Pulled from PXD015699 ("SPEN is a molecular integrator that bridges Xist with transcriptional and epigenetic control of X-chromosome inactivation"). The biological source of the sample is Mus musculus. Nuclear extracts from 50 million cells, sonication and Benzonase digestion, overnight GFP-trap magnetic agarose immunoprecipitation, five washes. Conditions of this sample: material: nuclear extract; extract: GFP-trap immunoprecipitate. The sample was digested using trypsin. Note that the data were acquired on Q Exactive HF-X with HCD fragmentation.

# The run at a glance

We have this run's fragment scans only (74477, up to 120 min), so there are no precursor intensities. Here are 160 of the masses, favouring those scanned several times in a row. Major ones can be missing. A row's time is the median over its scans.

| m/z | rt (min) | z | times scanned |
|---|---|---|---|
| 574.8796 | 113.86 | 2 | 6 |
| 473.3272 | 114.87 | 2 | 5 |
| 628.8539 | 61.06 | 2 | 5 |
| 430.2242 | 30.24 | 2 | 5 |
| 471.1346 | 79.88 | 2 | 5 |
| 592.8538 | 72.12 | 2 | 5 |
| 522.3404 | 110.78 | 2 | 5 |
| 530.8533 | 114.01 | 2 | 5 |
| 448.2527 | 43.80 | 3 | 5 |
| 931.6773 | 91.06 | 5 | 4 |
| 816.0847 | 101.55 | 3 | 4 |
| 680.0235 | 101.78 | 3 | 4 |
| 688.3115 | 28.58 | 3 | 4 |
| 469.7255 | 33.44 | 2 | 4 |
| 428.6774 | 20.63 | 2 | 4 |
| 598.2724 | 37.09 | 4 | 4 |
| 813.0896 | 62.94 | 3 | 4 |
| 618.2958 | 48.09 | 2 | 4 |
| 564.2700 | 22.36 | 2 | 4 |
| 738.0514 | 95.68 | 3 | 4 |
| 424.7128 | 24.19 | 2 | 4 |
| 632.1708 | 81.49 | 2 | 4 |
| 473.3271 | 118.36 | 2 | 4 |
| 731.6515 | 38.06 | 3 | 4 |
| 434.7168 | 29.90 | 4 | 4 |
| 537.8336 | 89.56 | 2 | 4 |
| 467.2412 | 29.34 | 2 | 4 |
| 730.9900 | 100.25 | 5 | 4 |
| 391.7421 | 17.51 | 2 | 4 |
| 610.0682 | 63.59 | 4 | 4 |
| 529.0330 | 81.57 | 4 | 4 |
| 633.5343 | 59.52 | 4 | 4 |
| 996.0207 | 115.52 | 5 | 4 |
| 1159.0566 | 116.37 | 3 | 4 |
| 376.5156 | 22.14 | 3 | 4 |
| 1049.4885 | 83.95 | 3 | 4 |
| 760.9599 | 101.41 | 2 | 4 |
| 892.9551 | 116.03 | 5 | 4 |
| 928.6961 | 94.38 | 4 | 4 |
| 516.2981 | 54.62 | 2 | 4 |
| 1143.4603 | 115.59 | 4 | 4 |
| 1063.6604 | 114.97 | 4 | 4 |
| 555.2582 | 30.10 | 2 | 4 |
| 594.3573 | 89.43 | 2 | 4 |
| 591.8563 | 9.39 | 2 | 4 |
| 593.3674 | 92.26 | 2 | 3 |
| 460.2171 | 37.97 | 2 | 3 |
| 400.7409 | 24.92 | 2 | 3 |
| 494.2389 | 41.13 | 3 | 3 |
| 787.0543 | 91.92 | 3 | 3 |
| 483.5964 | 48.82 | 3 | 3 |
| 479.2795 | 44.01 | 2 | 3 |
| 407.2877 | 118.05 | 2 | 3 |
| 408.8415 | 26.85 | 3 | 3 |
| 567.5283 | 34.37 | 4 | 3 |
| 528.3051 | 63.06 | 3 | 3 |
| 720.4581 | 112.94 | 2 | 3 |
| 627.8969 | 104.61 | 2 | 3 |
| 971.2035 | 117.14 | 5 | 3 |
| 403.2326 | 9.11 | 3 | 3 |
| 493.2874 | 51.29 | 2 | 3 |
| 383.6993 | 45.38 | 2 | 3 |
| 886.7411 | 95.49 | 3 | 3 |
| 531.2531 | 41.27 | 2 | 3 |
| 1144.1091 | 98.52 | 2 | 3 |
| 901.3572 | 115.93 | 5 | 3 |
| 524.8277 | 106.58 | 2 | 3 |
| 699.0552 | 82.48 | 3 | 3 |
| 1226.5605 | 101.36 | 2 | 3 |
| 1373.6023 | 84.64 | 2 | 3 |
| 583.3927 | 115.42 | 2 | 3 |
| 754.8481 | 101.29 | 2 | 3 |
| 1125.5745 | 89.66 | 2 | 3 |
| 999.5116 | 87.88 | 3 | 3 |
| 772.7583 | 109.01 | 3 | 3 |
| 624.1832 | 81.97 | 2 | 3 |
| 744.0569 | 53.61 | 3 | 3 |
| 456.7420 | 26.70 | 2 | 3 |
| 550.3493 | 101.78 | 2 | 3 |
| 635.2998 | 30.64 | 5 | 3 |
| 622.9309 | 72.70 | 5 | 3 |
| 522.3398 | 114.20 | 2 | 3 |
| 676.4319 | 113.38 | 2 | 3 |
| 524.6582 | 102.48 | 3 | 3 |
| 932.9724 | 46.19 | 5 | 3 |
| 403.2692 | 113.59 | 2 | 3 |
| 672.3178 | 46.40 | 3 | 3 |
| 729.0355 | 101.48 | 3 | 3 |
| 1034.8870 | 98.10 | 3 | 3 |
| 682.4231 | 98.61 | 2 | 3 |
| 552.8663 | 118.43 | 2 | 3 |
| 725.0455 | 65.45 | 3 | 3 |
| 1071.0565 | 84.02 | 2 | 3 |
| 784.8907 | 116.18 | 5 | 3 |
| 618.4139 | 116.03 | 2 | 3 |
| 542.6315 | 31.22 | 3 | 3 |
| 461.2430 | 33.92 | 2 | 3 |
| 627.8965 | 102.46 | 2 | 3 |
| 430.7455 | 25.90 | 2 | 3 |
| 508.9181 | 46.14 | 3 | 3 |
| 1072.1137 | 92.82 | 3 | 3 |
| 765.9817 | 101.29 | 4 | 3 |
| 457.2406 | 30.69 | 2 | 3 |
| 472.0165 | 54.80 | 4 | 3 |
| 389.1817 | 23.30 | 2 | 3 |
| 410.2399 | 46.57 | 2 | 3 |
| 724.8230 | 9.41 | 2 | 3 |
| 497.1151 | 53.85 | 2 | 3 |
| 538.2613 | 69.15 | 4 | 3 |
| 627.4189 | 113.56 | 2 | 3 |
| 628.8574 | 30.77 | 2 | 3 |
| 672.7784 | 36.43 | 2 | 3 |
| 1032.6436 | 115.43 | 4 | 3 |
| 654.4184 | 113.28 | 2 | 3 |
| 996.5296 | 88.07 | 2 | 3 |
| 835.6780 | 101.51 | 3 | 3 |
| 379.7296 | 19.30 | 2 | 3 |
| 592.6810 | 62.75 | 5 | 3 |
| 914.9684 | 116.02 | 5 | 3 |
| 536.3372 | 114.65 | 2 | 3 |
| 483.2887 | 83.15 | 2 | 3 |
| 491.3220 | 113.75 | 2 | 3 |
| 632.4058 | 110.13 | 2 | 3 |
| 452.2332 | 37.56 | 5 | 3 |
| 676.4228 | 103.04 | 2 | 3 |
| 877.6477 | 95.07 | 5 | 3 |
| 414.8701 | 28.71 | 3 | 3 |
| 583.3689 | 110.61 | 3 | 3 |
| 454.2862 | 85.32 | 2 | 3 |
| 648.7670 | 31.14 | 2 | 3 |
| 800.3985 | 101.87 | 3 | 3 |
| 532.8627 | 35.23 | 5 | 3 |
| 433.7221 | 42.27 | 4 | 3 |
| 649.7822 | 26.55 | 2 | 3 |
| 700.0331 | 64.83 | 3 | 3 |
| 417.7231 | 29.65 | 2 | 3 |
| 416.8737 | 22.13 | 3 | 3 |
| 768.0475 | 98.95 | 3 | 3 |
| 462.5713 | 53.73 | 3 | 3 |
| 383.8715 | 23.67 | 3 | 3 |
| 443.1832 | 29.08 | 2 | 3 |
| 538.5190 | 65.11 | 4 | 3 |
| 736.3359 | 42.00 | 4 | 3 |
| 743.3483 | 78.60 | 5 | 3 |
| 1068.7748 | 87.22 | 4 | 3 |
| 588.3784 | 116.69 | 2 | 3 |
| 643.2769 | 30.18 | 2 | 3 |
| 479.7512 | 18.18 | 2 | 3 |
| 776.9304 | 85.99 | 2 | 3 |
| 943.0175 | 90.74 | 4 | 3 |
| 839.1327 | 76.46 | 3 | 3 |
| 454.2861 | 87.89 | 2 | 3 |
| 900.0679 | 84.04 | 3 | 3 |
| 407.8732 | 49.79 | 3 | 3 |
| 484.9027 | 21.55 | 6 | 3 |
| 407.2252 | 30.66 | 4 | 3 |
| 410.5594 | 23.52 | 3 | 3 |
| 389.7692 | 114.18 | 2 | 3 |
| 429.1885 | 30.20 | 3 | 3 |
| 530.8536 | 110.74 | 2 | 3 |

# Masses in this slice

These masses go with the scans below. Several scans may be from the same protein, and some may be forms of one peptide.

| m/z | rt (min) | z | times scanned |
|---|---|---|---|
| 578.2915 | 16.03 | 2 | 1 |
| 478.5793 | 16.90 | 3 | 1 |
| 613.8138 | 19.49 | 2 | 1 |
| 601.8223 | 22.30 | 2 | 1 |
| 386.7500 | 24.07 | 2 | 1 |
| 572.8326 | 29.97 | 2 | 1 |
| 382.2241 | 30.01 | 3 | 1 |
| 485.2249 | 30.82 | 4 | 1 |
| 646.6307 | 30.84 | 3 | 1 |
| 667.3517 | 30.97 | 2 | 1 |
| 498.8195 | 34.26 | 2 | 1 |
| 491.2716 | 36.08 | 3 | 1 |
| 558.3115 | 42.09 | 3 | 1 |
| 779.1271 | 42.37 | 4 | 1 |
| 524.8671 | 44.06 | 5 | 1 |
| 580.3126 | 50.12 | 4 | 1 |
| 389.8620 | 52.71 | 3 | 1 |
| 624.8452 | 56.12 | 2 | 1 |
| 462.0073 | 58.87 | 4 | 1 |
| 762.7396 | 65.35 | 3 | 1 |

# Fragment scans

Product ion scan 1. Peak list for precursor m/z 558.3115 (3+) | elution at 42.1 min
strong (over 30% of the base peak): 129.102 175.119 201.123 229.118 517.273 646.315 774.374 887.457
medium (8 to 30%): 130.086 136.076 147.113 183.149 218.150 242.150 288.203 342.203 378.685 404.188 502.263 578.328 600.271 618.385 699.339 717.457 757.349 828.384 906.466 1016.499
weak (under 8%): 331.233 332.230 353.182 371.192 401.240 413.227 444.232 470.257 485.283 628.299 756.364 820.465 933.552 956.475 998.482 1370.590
Suggested sequence: AAERGDVEKVSSILAK
Certainty: confident, 99%
Close rivals: n/a
From: Uveal autoantigen with coiled-coil domains and ankyrin repeats (Uaca, Q8CGB3)
Ions assigned: 129.102: y1-H2O | 130.086: y1-NH3 | 147.113: y1 | 201.123: y2-NH3 | 218.150: y2 | 331.233: y3 | 401.240: internal SSIL | 600.271: b6 | 618.385: y6 | 699.339: b7 | 717.457: y7 | 828.384: b8 | 956.475: b9

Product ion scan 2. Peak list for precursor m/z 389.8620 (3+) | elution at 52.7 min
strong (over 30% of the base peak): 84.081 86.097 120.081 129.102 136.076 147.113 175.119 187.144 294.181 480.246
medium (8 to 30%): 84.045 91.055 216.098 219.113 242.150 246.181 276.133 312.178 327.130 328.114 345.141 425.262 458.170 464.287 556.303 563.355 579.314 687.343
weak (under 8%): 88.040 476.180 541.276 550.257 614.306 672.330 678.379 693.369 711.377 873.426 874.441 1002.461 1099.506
Suggested sequence: QSEMLVGEFK
Certainty: confident, 99%
Close rivals: n/a
From: Uveal autoantigen with coiled-coil domains and ankyrin repeats (Uaca, Q8CGB3)
Ions assigned: 84.045: imm. E-H2O | 84.081: imm. K-NH3 | 86.097: imm. L/I | 120.081: imm. F | 129.102: y1-H2O | 147.113: y1 | 216.098: b2 | 294.181: y2 | 327.130: b3-H2O | 328.114: b3-NH3 | 345.141: b3 | 458.170: b4-H2O | 476.180: b4 | 480.246: y4 | 579.314: y5

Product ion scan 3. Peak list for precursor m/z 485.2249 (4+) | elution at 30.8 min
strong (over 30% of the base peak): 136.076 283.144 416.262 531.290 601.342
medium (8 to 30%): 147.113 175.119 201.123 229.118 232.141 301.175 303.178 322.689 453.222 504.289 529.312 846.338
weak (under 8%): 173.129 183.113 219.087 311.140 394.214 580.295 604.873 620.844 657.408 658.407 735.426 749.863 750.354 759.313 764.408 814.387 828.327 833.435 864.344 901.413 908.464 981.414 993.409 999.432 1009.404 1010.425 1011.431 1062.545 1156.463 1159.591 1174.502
Suggested sequence: YFESDHPGPGSYPSNRK
Certainty: confident, 99%
Close rivals: n/a
From: Uveal autoantigen with coiled-coil domains and ankyrin repeats (Uaca, Q8CGB3)
Ions assigned: 136.076: imm. Y | 147.113: y1 | 283.144: a2 | 301.175: y5^2+ | 311.140: b2 | 504.289: y4 | 580.295: y11^2+ | 601.342: y5 | 749.863: y14^2+ | 764.408: y6 | 814.387: y15^2+ | 833.435: y7-H2O | 908.464: y8 | 1062.545: y10 | 1156.463: b11-H2O | 1159.591: y11 | 1174.502: b11

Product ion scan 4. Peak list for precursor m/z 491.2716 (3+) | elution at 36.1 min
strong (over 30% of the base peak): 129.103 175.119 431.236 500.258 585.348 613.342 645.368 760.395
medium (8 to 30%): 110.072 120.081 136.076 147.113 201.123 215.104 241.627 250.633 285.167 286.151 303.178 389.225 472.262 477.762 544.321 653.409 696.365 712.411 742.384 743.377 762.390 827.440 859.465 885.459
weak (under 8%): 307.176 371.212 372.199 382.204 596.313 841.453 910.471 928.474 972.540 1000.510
Suggested sequence: RQSQLVDTLQQR
Certainty: confident, 99%
Close rivals: n/a
From: Uveal autoantigen with coiled-coil domains and ankyrin repeats (Uaca, Q8CGB3)
Ions assigned: 175.119: y1 | 215.104: internal VD | 241.627: b4-H2O^2+ | 250.633: b4^2+ | 285.167: b2 | 286.151: y2-NH3 | 303.178: y2 | 307.176: b5^2+ | 372.199: b3 | 431.236: y3 | 472.262: a4 | 500.258: b4 | 544.321: y4 | 585.348: a5 | 596.313: b5-NH3 | 613.342: b5 | 645.368: y5 | 712.411: b6 | 742.384: y6-H2O | 760.395: y6 | 827.440: b7 | 841.453: y7-H2O | 859.465: y7 | 910.471: b8-H2O | 972.540: y8

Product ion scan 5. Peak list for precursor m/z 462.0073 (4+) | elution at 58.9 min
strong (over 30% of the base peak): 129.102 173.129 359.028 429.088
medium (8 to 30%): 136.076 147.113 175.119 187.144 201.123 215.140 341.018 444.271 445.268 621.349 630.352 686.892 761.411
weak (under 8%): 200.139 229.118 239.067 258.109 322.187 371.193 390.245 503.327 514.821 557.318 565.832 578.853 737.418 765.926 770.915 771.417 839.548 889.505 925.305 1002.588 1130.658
Suggested sequence: SLNGTIEQLKEELRSK
Certainty: confident, 99%
Close rivals: n/a
From: Uveal autoantigen with coiled-coil domains and ankyrin repeats (Uaca, Q8CGB3)
Ions assigned: 129.102: y1-H2O | 147.113: y1 | 173.129: a2 | 187.144: internal TI-CO | 201.123: b2 | 215.140: internal TI | 258.109: internal EQ | 371.193: internal IEQ | 390.245: y3 | 503.327: y4 | 557.318: y9-NH3^2+ | 565.832: y9^2+ | 621.349: y10-H2O^2+ | 630.352: y10^2+ | 686.892: y11^2+ | 737.418: y12^2+ | 761.411: y6 | 765.926: y13^2+ | 889.505: y7 | 1002.588: y8 | 1130.658: y9

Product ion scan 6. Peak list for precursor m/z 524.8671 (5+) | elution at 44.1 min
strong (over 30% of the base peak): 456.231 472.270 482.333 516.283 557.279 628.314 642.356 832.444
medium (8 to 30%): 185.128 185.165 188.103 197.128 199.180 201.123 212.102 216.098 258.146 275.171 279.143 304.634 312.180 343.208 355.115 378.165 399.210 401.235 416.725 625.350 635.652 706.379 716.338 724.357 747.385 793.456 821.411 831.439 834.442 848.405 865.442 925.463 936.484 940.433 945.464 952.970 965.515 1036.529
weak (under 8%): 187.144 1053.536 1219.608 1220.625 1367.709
Suggested sequence: QMQTHFLALKEHLTNEAATGSHR
Certainty: fairly confident, 90%
Close rivals: n/a
From: Uveal autoantigen with coiled-coil domains and ankyrin repeats (Uaca, Q8CGB3)
Ions assigned: 279.143: y5^2+ | 304.634: b5-H2O^2+ | 312.180: y2 | 378.165: b6-H2O^2+ | 399.210: y3 | 456.231: y4 | 557.279: y5 | 628.314: y6 | 724.357: b12-NH3^2+ | 940.433: b8-NH3 | 952.970: b16-NH3^2+

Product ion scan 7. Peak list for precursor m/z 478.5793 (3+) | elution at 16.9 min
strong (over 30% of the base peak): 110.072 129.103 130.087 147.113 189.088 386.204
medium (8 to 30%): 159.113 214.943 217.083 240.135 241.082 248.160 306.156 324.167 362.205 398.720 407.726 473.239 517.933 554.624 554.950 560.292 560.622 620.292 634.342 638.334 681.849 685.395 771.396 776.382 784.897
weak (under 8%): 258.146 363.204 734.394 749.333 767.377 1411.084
Suggested sequence: ASLREKEEESQK
Certainty: confident, 99%
Close rivals: n/a
From: Uveal autoantigen with coiled-coil domains and ankyrin repeats (Uaca, Q8CGB3)
Ions assigned: 129.103: y1-H2O | 130.087: y1-NH3 | 147.113: y1 | 258.146: y2-NH3 | 362.205: y3 | 398.720: b7-H2O^2+ | 407.726: b7^2+ | 473.239: y4-H2O | 620.292: y5 | 638.334: y10^2+ | 681.849: y11^2+ | 685.395: b6 | 749.333: y6

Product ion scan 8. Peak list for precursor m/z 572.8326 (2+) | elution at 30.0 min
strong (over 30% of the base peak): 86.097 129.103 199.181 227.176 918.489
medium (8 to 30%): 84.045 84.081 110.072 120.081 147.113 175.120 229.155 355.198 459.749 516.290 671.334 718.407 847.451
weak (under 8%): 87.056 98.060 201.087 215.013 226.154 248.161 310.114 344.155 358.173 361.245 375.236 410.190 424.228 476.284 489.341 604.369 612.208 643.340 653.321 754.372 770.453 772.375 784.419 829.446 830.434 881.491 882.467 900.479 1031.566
Suggested sequence: LLAENDKLTK
Certainty: confident, 99%
Close rivals: n/a
From: Uveal autoantigen with coiled-coil domains and ankyrin repeats (Uaca, Q8CGB3)
Ions assigned: 84.045: imm. E-H2O | 84.081: imm. K-NH3 | 86.097: imm. L/I | 87.056: imm. N | 129.103: y1-H2O | 147.113: y1 | 199.181: a2 | 201.087: internal AE | 227.176: b2 | 248.161: y2 | 358.173: internal NDK | 361.245: y3 | 424.228: y7^2+ | 459.749: y8^2+ | 489.341: y4 | 516.290: y9^2+ | 604.369: y5 | 718.407: y6 | 784.419: b7 | 829.446: y7-H2O | 830.434: y7-NH3 | 847.451: y7 | 900.479: y8-H2O | 918.489: y8 | 1031.566: y9

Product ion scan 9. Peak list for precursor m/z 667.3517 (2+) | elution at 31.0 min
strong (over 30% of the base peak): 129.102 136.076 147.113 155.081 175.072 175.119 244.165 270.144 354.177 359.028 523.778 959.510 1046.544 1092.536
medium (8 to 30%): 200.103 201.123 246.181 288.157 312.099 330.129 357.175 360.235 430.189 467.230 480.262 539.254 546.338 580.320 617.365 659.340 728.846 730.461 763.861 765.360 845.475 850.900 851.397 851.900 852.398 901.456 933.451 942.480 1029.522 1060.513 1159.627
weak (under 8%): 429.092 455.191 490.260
Suggested sequence: SSLSNDINEKVK
Certainty: confident, 99%
Close rivals: n/a
From: Uveal autoantigen with coiled-coil domains and ankyrin repeats (Uaca, Q8CGB3)
Ions assigned: 129.102: y1-H2O | 147.113: y1 | 175.072: b2 | 201.123: internal SL | 246.181: y2 | 270.144: b3-H2O | 288.157: b3 | 357.175: b4-H2O | 480.262: y8^2+ | 523.778: y9^2+ | 580.320: y10^2+ | 617.365: y5 | 845.475: y7 | 942.480: y8-NH3 | 959.510: y8 | 1029.522: y9-NH3 | 1046.544: y9 | 1159.627: y10

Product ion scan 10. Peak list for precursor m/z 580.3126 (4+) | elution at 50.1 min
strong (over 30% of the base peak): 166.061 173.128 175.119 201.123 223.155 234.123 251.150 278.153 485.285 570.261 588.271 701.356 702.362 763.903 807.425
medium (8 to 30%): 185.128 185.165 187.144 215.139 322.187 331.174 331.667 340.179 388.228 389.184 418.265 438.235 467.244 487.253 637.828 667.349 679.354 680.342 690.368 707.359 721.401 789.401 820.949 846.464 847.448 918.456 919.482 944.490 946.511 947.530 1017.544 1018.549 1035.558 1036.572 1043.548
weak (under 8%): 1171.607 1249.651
Suggested sequence: LHADNKLLNQQVHSLTVEMK
Certainty: confident, 99%
Close rivals: n/a
From: Uveal autoantigen with coiled-coil domains and ankyrin repeats (Uaca, Q8CGB3)
Ions assigned: 223.155: a2 | 251.150: b2 | 278.153: y2 | 322.187: b3 | 331.174: b6-H2O^2+ | 331.667: b6-NH3^2+ | 340.179: b6^2+ | 389.184: y3-H2O | 679.354: b6 | 707.359: y12^2+ | 763.903: y13^2+ | 807.425: y7 | 847.448: b15-H2O^2+ | 944.490: y8 | 947.530: b17-H2O^2+ | 1043.548: y9 | 1171.607: y10

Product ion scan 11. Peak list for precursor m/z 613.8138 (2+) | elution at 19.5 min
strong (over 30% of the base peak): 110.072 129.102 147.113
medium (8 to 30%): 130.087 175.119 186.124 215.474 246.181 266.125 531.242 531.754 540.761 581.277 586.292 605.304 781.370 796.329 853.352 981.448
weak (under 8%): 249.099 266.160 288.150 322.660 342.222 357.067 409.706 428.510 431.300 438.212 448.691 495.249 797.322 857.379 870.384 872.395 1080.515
Suggested sequence: RMYESEGKVK
Certainty: confident, 99%
Close rivals: n/a
From: Uveal autoantigen with coiled-coil domains and ankyrin repeats (Uaca, Q8CGB3)
Ions assigned: 129.102: y1-H2O | 130.087: y1-NH3 | 147.113: y1 | 246.181: y2 | 288.150: b2 | 431.300: y4 | 531.754: b9-H2O^2+ | 540.761: b9^2+ | 605.304: precursor-NH3^2+ | 796.329: b6 | 853.352: b7 | 981.448: b8 | 1080.515: b9

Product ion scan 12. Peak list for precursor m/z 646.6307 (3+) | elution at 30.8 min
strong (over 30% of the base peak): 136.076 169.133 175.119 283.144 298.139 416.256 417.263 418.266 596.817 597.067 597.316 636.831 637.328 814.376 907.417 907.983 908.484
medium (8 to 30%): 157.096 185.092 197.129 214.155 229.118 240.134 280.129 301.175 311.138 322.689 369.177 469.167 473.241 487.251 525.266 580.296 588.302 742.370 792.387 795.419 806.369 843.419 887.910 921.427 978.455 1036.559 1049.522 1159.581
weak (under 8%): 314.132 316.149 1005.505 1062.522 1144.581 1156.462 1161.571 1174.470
The same neutral mass as scan 3, in a different charge state and at about the same time. The peaks in common include that scan's b2, y5^2+, y10, y11, y11^2+ and y15^2+.
Suggested sequence: YFESDHPGPGSYPSNRK
Certainty: confident, 99%
Close rivals: n/a
From: Uveal autoantigen with coiled-coil domains and ankyrin repeats (Uaca, Q8CGB3)
Ions assigned: 136.076: imm. Y | 283.144: a2 | 301.175: y5^2+ | 311.138: b2 | 417.263: y3 | 469.167: internal ESDH | 580.296: y11^2+ | 814.376: y15^2+ | 887.910: y16^2+ | 1005.505: y9 | 1062.522: y10 | 1156.462: b11-H2O | 1159.581: y11 | 1174.470: b11

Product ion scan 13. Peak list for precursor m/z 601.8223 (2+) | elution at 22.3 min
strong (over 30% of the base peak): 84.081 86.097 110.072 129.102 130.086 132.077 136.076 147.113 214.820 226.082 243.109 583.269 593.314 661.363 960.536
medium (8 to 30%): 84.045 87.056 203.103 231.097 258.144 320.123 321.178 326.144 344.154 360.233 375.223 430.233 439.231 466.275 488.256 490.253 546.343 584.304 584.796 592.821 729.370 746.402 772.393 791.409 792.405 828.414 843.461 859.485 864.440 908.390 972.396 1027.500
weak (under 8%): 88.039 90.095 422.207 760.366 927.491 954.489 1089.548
Suggested sequence: NQTLQKDVEK
Certainty: confident, 99%
Close rivals: n/a
From: Uveal autoantigen with coiled-coil domains and ankyrin repeats (Uaca, Q8CGB3)
Ions assigned: 84.045: imm. E-H2O | 84.081: imm. K-NH3 | 86.097: imm. L/I | 87.056: a1 | 88.039: imm. D | 129.102: y1-H2O | 130.086: y1-NH3 | 147.113: y1 | 226.082: b2-NH3 | 243.109: b2 | 258.144: y2-H2O | 326.144: b3-H2O | 344.154: b3 | 375.223: y3 | 439.231: b4-H2O | 490.253: y4 | 592.821: precursor-H2O^2+ | 593.314: precursor-NH3^2+ | 729.370: y6-NH3 | 746.402: y6 | 828.414: b7 | 859.485: y7 | 927.491: b8 | 960.536: y8

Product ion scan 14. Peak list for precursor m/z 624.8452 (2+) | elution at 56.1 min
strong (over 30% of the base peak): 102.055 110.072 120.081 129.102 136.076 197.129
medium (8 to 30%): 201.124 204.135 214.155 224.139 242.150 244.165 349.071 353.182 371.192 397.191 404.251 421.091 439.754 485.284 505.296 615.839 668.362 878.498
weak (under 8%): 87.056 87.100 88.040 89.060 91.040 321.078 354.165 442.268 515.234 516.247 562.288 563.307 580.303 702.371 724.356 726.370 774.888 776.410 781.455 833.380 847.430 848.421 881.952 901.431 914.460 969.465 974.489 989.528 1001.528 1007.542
Suggested sequence: QLEPIYTSLGK
Certainty: confident, 99%
Close rivals: n/a
From: Protein disulfide-isomerase A4 (Pdia4, P08003)
Ions assigned: 102.055: imm. E | 129.102: y1-H2O | 136.076: imm. Y | 204.135: y2 | 214.155: a2 | 224.139: b2-H2O | 242.150: b2 | 353.182: b3-H2O | 354.165: b3-NH3 | 371.192: b3 | 404.251: y4 | 439.754: y8^2+ | 505.296: y5 | 562.288: internal PIYTS | 615.839: precursor-H2O^2+ | 668.362: y6 | 878.498: y8 | 914.460: b8-H2O | 989.528: y9-H2O | 1007.542: y9

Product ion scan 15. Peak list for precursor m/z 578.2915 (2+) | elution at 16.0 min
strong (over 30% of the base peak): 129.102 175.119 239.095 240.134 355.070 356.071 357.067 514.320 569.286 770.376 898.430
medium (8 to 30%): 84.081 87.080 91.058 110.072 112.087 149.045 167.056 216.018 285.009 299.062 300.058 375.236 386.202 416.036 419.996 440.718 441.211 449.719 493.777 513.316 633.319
Suggested sequence: EKQHEESLR
Certainty: confident, 99%
Close rivals: n/a
From: Uveal autoantigen with coiled-coil domains and ankyrin repeats (Uaca, Q8CGB3)
Ions assigned: 84.081: imm. K-NH3 | 110.072: imm. H | 112.087: imm. R-NH3 | 175.119: y1 | 240.134: b2-H2O | 375.236: y3 | 386.202: b3 | 440.718: y7-H2O^2+ | 441.211: y7-NH3^2+ | 449.719: y7^2+ | 569.286: precursor-H2O^2+ | 633.319: y5 | 770.376: y6 | 898.430: y7

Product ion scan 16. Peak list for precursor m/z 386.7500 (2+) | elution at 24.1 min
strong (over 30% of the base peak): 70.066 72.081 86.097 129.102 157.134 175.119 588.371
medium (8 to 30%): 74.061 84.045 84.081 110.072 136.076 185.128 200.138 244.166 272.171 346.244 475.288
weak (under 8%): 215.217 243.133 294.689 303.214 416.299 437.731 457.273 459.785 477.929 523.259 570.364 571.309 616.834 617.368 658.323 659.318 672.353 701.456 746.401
Suggested sequence: ALLEAKK
Certainty: fairly confident, 95%
Close rivals: n/a
From: Uveal autoantigen with coiled-coil domains and ankyrin repeats (Uaca, Q8CGB3) (or a close relative)
Ions assigned: 84.045: imm. E-H2O | 84.081: imm. K-NH3 | 86.097: imm. L/I | 129.102: y1-H2O | 157.134: a2 | 185.128: b2 | 200.138: internal AK | 243.133: internal LE | 294.689: y5^2+ | 346.244: y3 | 457.273: y4-H2O | 475.288: y4 | 570.364: y5-H2O | 588.371: y5 | 701.456: y6

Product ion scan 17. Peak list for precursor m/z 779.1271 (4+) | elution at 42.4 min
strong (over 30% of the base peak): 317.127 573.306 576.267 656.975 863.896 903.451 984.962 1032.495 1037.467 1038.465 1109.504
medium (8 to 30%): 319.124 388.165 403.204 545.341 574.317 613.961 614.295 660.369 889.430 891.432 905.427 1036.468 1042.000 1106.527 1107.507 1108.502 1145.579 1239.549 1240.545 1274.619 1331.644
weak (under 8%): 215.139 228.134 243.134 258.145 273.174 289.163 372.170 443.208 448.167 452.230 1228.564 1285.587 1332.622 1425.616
Suggested sequence: STQREQREPHSFQDLEIENEDLREK
Certainty: fairly confident, 90%
Close rivals: n/a
From: Uveal autoantigen with coiled-coil domains and ankyrin repeats (Uaca, Q8CGB3)
Ions assigned: 215.139: internal LE-CO | 243.134: internal LE | 258.145: y2-H2O | 273.174: y4^2+ | 452.230: y7^2+ | 545.341: y4 | 576.267: b14^3+ | 613.961: b15^3+ | 614.295: b15^3+ isotope | 656.975: b16^3+ | 660.369: y5 | 863.896: b14^2+ | 889.430: y14^2+ | 903.451: y7 | 984.962: b16^2+ | 1032.495: y8 | 1145.579: y9 | 1274.619: y10 | 1332.622: b22-H2O^2+
Another precursor seems to contribute: MGQMAM(+15.99)GGAMGINNR [z=2] - 289.163: y2 | 317.127: b3 | 403.204: y3 | 448.167: b4 | 573.306: y5 | 1036.468: y10 | 1107.507: y11

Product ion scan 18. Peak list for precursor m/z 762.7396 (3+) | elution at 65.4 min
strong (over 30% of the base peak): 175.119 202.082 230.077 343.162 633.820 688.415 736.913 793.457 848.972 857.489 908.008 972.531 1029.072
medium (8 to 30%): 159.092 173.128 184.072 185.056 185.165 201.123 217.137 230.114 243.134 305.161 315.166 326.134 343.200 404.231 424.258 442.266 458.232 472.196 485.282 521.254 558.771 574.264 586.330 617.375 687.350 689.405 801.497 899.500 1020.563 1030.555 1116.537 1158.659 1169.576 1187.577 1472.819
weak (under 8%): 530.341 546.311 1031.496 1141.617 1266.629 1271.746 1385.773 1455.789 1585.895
Suggested sequence: NDLETQISNLNDKLASLNRK
Certainty: confident, 99%
Close rivals: n/a
From: Uveal autoantigen with coiled-coil domains and ankyrin repeats (Uaca, Q8CGB3)
Ions assigned: 173.128: internal IS-CO | 201.123: internal IS | 202.082: a2 | 230.077: b2 | 230.114: internal TQ | 243.134: internal LE | 315.166: a3 | 326.134: b3-NH3 | 343.162: b3 | 343.200: internal TQI | 530.341: y4 | 617.375: y5 | 688.415: y6 | 736.913: y13^2+ | 793.457: y14^2+ | 801.497: y7 | 848.972: y15-NH3^2+ | 857.489: y15^2+ | 899.500: y16-NH3^2+ | 908.008: y16^2+ | 972.531: y17^2+ | 1020.563: y18-NH3^2+ | 1029.072: y18^2+ | 1158.659: y10 | 1271.746: y11 | 1455.789: y13-NH3 | 1472.819: y13 | 1585.895: y14

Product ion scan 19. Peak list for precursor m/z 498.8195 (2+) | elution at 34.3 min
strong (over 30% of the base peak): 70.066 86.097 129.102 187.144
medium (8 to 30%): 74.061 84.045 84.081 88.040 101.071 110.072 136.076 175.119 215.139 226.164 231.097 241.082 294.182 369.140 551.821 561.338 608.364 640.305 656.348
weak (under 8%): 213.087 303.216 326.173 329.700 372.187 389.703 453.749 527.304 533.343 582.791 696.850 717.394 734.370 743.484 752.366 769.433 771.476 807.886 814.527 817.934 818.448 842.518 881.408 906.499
Suggested sequence: R(+10.01)SPPIPLAK(+8.01)
Certainty: tentative, 45%
Close rivals: something else (tentative, 55%)
From: Protein disulfide-isomerase A4 (Pdia4, P08003), if the peptide is right
Ions assigned: 70.066: imm. P | 86.097: imm. L/I | 226.164: y2 | 329.700: b6^2+ | 533.343: a5 | 561.338: b5 | 743.484: y7 | 771.476: b7 | 842.518: b8

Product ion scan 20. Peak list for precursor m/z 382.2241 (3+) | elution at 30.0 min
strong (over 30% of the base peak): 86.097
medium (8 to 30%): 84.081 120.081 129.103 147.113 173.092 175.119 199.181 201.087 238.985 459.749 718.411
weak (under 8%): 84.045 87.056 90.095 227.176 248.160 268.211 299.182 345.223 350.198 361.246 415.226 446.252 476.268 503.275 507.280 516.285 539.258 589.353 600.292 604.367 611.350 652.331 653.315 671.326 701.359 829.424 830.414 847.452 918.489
The same neutral mass as scan 8, at another charge and at about the same time. Shared peaks include that scan's y1, y2, y3, y5, y6, y7, y8 and y8^2+.
Suggested sequence: LLAENDKLTK
Certainty: confident, 99%
Close rivals: n/a
From: Uveal autoantigen with coiled-coil domains and ankyrin repeats (Uaca, Q8CGB3)
Ions assigned: 84.045: imm. E-H2O | 84.081: imm. K-NH3 | 86.097: imm. L/I | 87.056: imm. N | 129.103: y1-H2O | 147.113: y1 | 173.092: internal AE-CO | 199.181: a2 | 201.087: internal AE | 227.176: b2 | 248.160: y2 | 361.246: y3 | 415.226: y7-H2O^2+ | 459.749: y8^2+ | 507.280: y9-H2O^2+ | 604.367: y5 | 718.411: y6 | 847.452: y7 | 918.489: y8

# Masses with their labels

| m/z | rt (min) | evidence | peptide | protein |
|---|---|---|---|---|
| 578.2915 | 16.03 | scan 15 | EKQHEESLR | Uaca |
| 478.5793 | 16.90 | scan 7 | ASLREKEEESQK | Uaca |
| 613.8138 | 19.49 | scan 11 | RMYESEGKVK | Uaca |
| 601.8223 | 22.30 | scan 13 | NQTLQKDVEK | Uaca |
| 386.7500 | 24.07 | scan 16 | ALLEAKK | Uaca (or a close relative) |
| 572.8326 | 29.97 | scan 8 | LLAENDKLTK | Uaca |
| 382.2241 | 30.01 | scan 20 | LLAENDKLTK | Uaca |
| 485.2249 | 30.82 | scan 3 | YFESDHPGPGSYPSNRK | Uaca |
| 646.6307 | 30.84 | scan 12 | YFESDHPGPGSYPSNRK | Uaca |
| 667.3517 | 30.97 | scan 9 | SSLSNDINEKVK | Uaca |
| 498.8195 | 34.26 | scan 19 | R(+10.01)SPPIPLAK(+8.01) (only a guess) | Pdia4, if the peptide is right |
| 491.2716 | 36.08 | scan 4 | RQSQLVDTLQQR | Uaca |
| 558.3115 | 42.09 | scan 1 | AAERGDVEKVSSILAK | Uaca |
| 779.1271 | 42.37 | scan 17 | STQREQREPHSFQDLEIENEDLREK | Uaca |
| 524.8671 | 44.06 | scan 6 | QMQTHFLALKEHLTNEAATGSHR | Uaca |
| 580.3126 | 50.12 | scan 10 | LHADNKLLNQQVHSLTVEMK | Uaca |
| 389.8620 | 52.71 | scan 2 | QSEMLVGEFK | Uaca |
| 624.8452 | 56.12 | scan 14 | QLEPIYTSLGK | Pdia4 |
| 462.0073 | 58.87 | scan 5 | SLNGTIEQLKEELRSK | Uaca |
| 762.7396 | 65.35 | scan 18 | NDLETQISNLNDKLASLNRK | Uaca |

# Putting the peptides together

- Scans 1, 2, 3, 4, 5, 6, 7, 8, 9, 10, 11, 12, 13, 15, 16, 17, 18 and 20: 16 peptides of Uveal autoantigen with coiled-coil domains and ankyrin repeats (Uaca, Q8CGB3). These scans cover residues 43-58, 290-314, 361-369, 380-396, 510-542, 574-583, 642-653, 714-743, 787-796, 884-890, 1125-1140, 1187-1198, 1236-1255 and 1346-1357 of its 1411 residues. 1 of the peptides could also come from a close relative.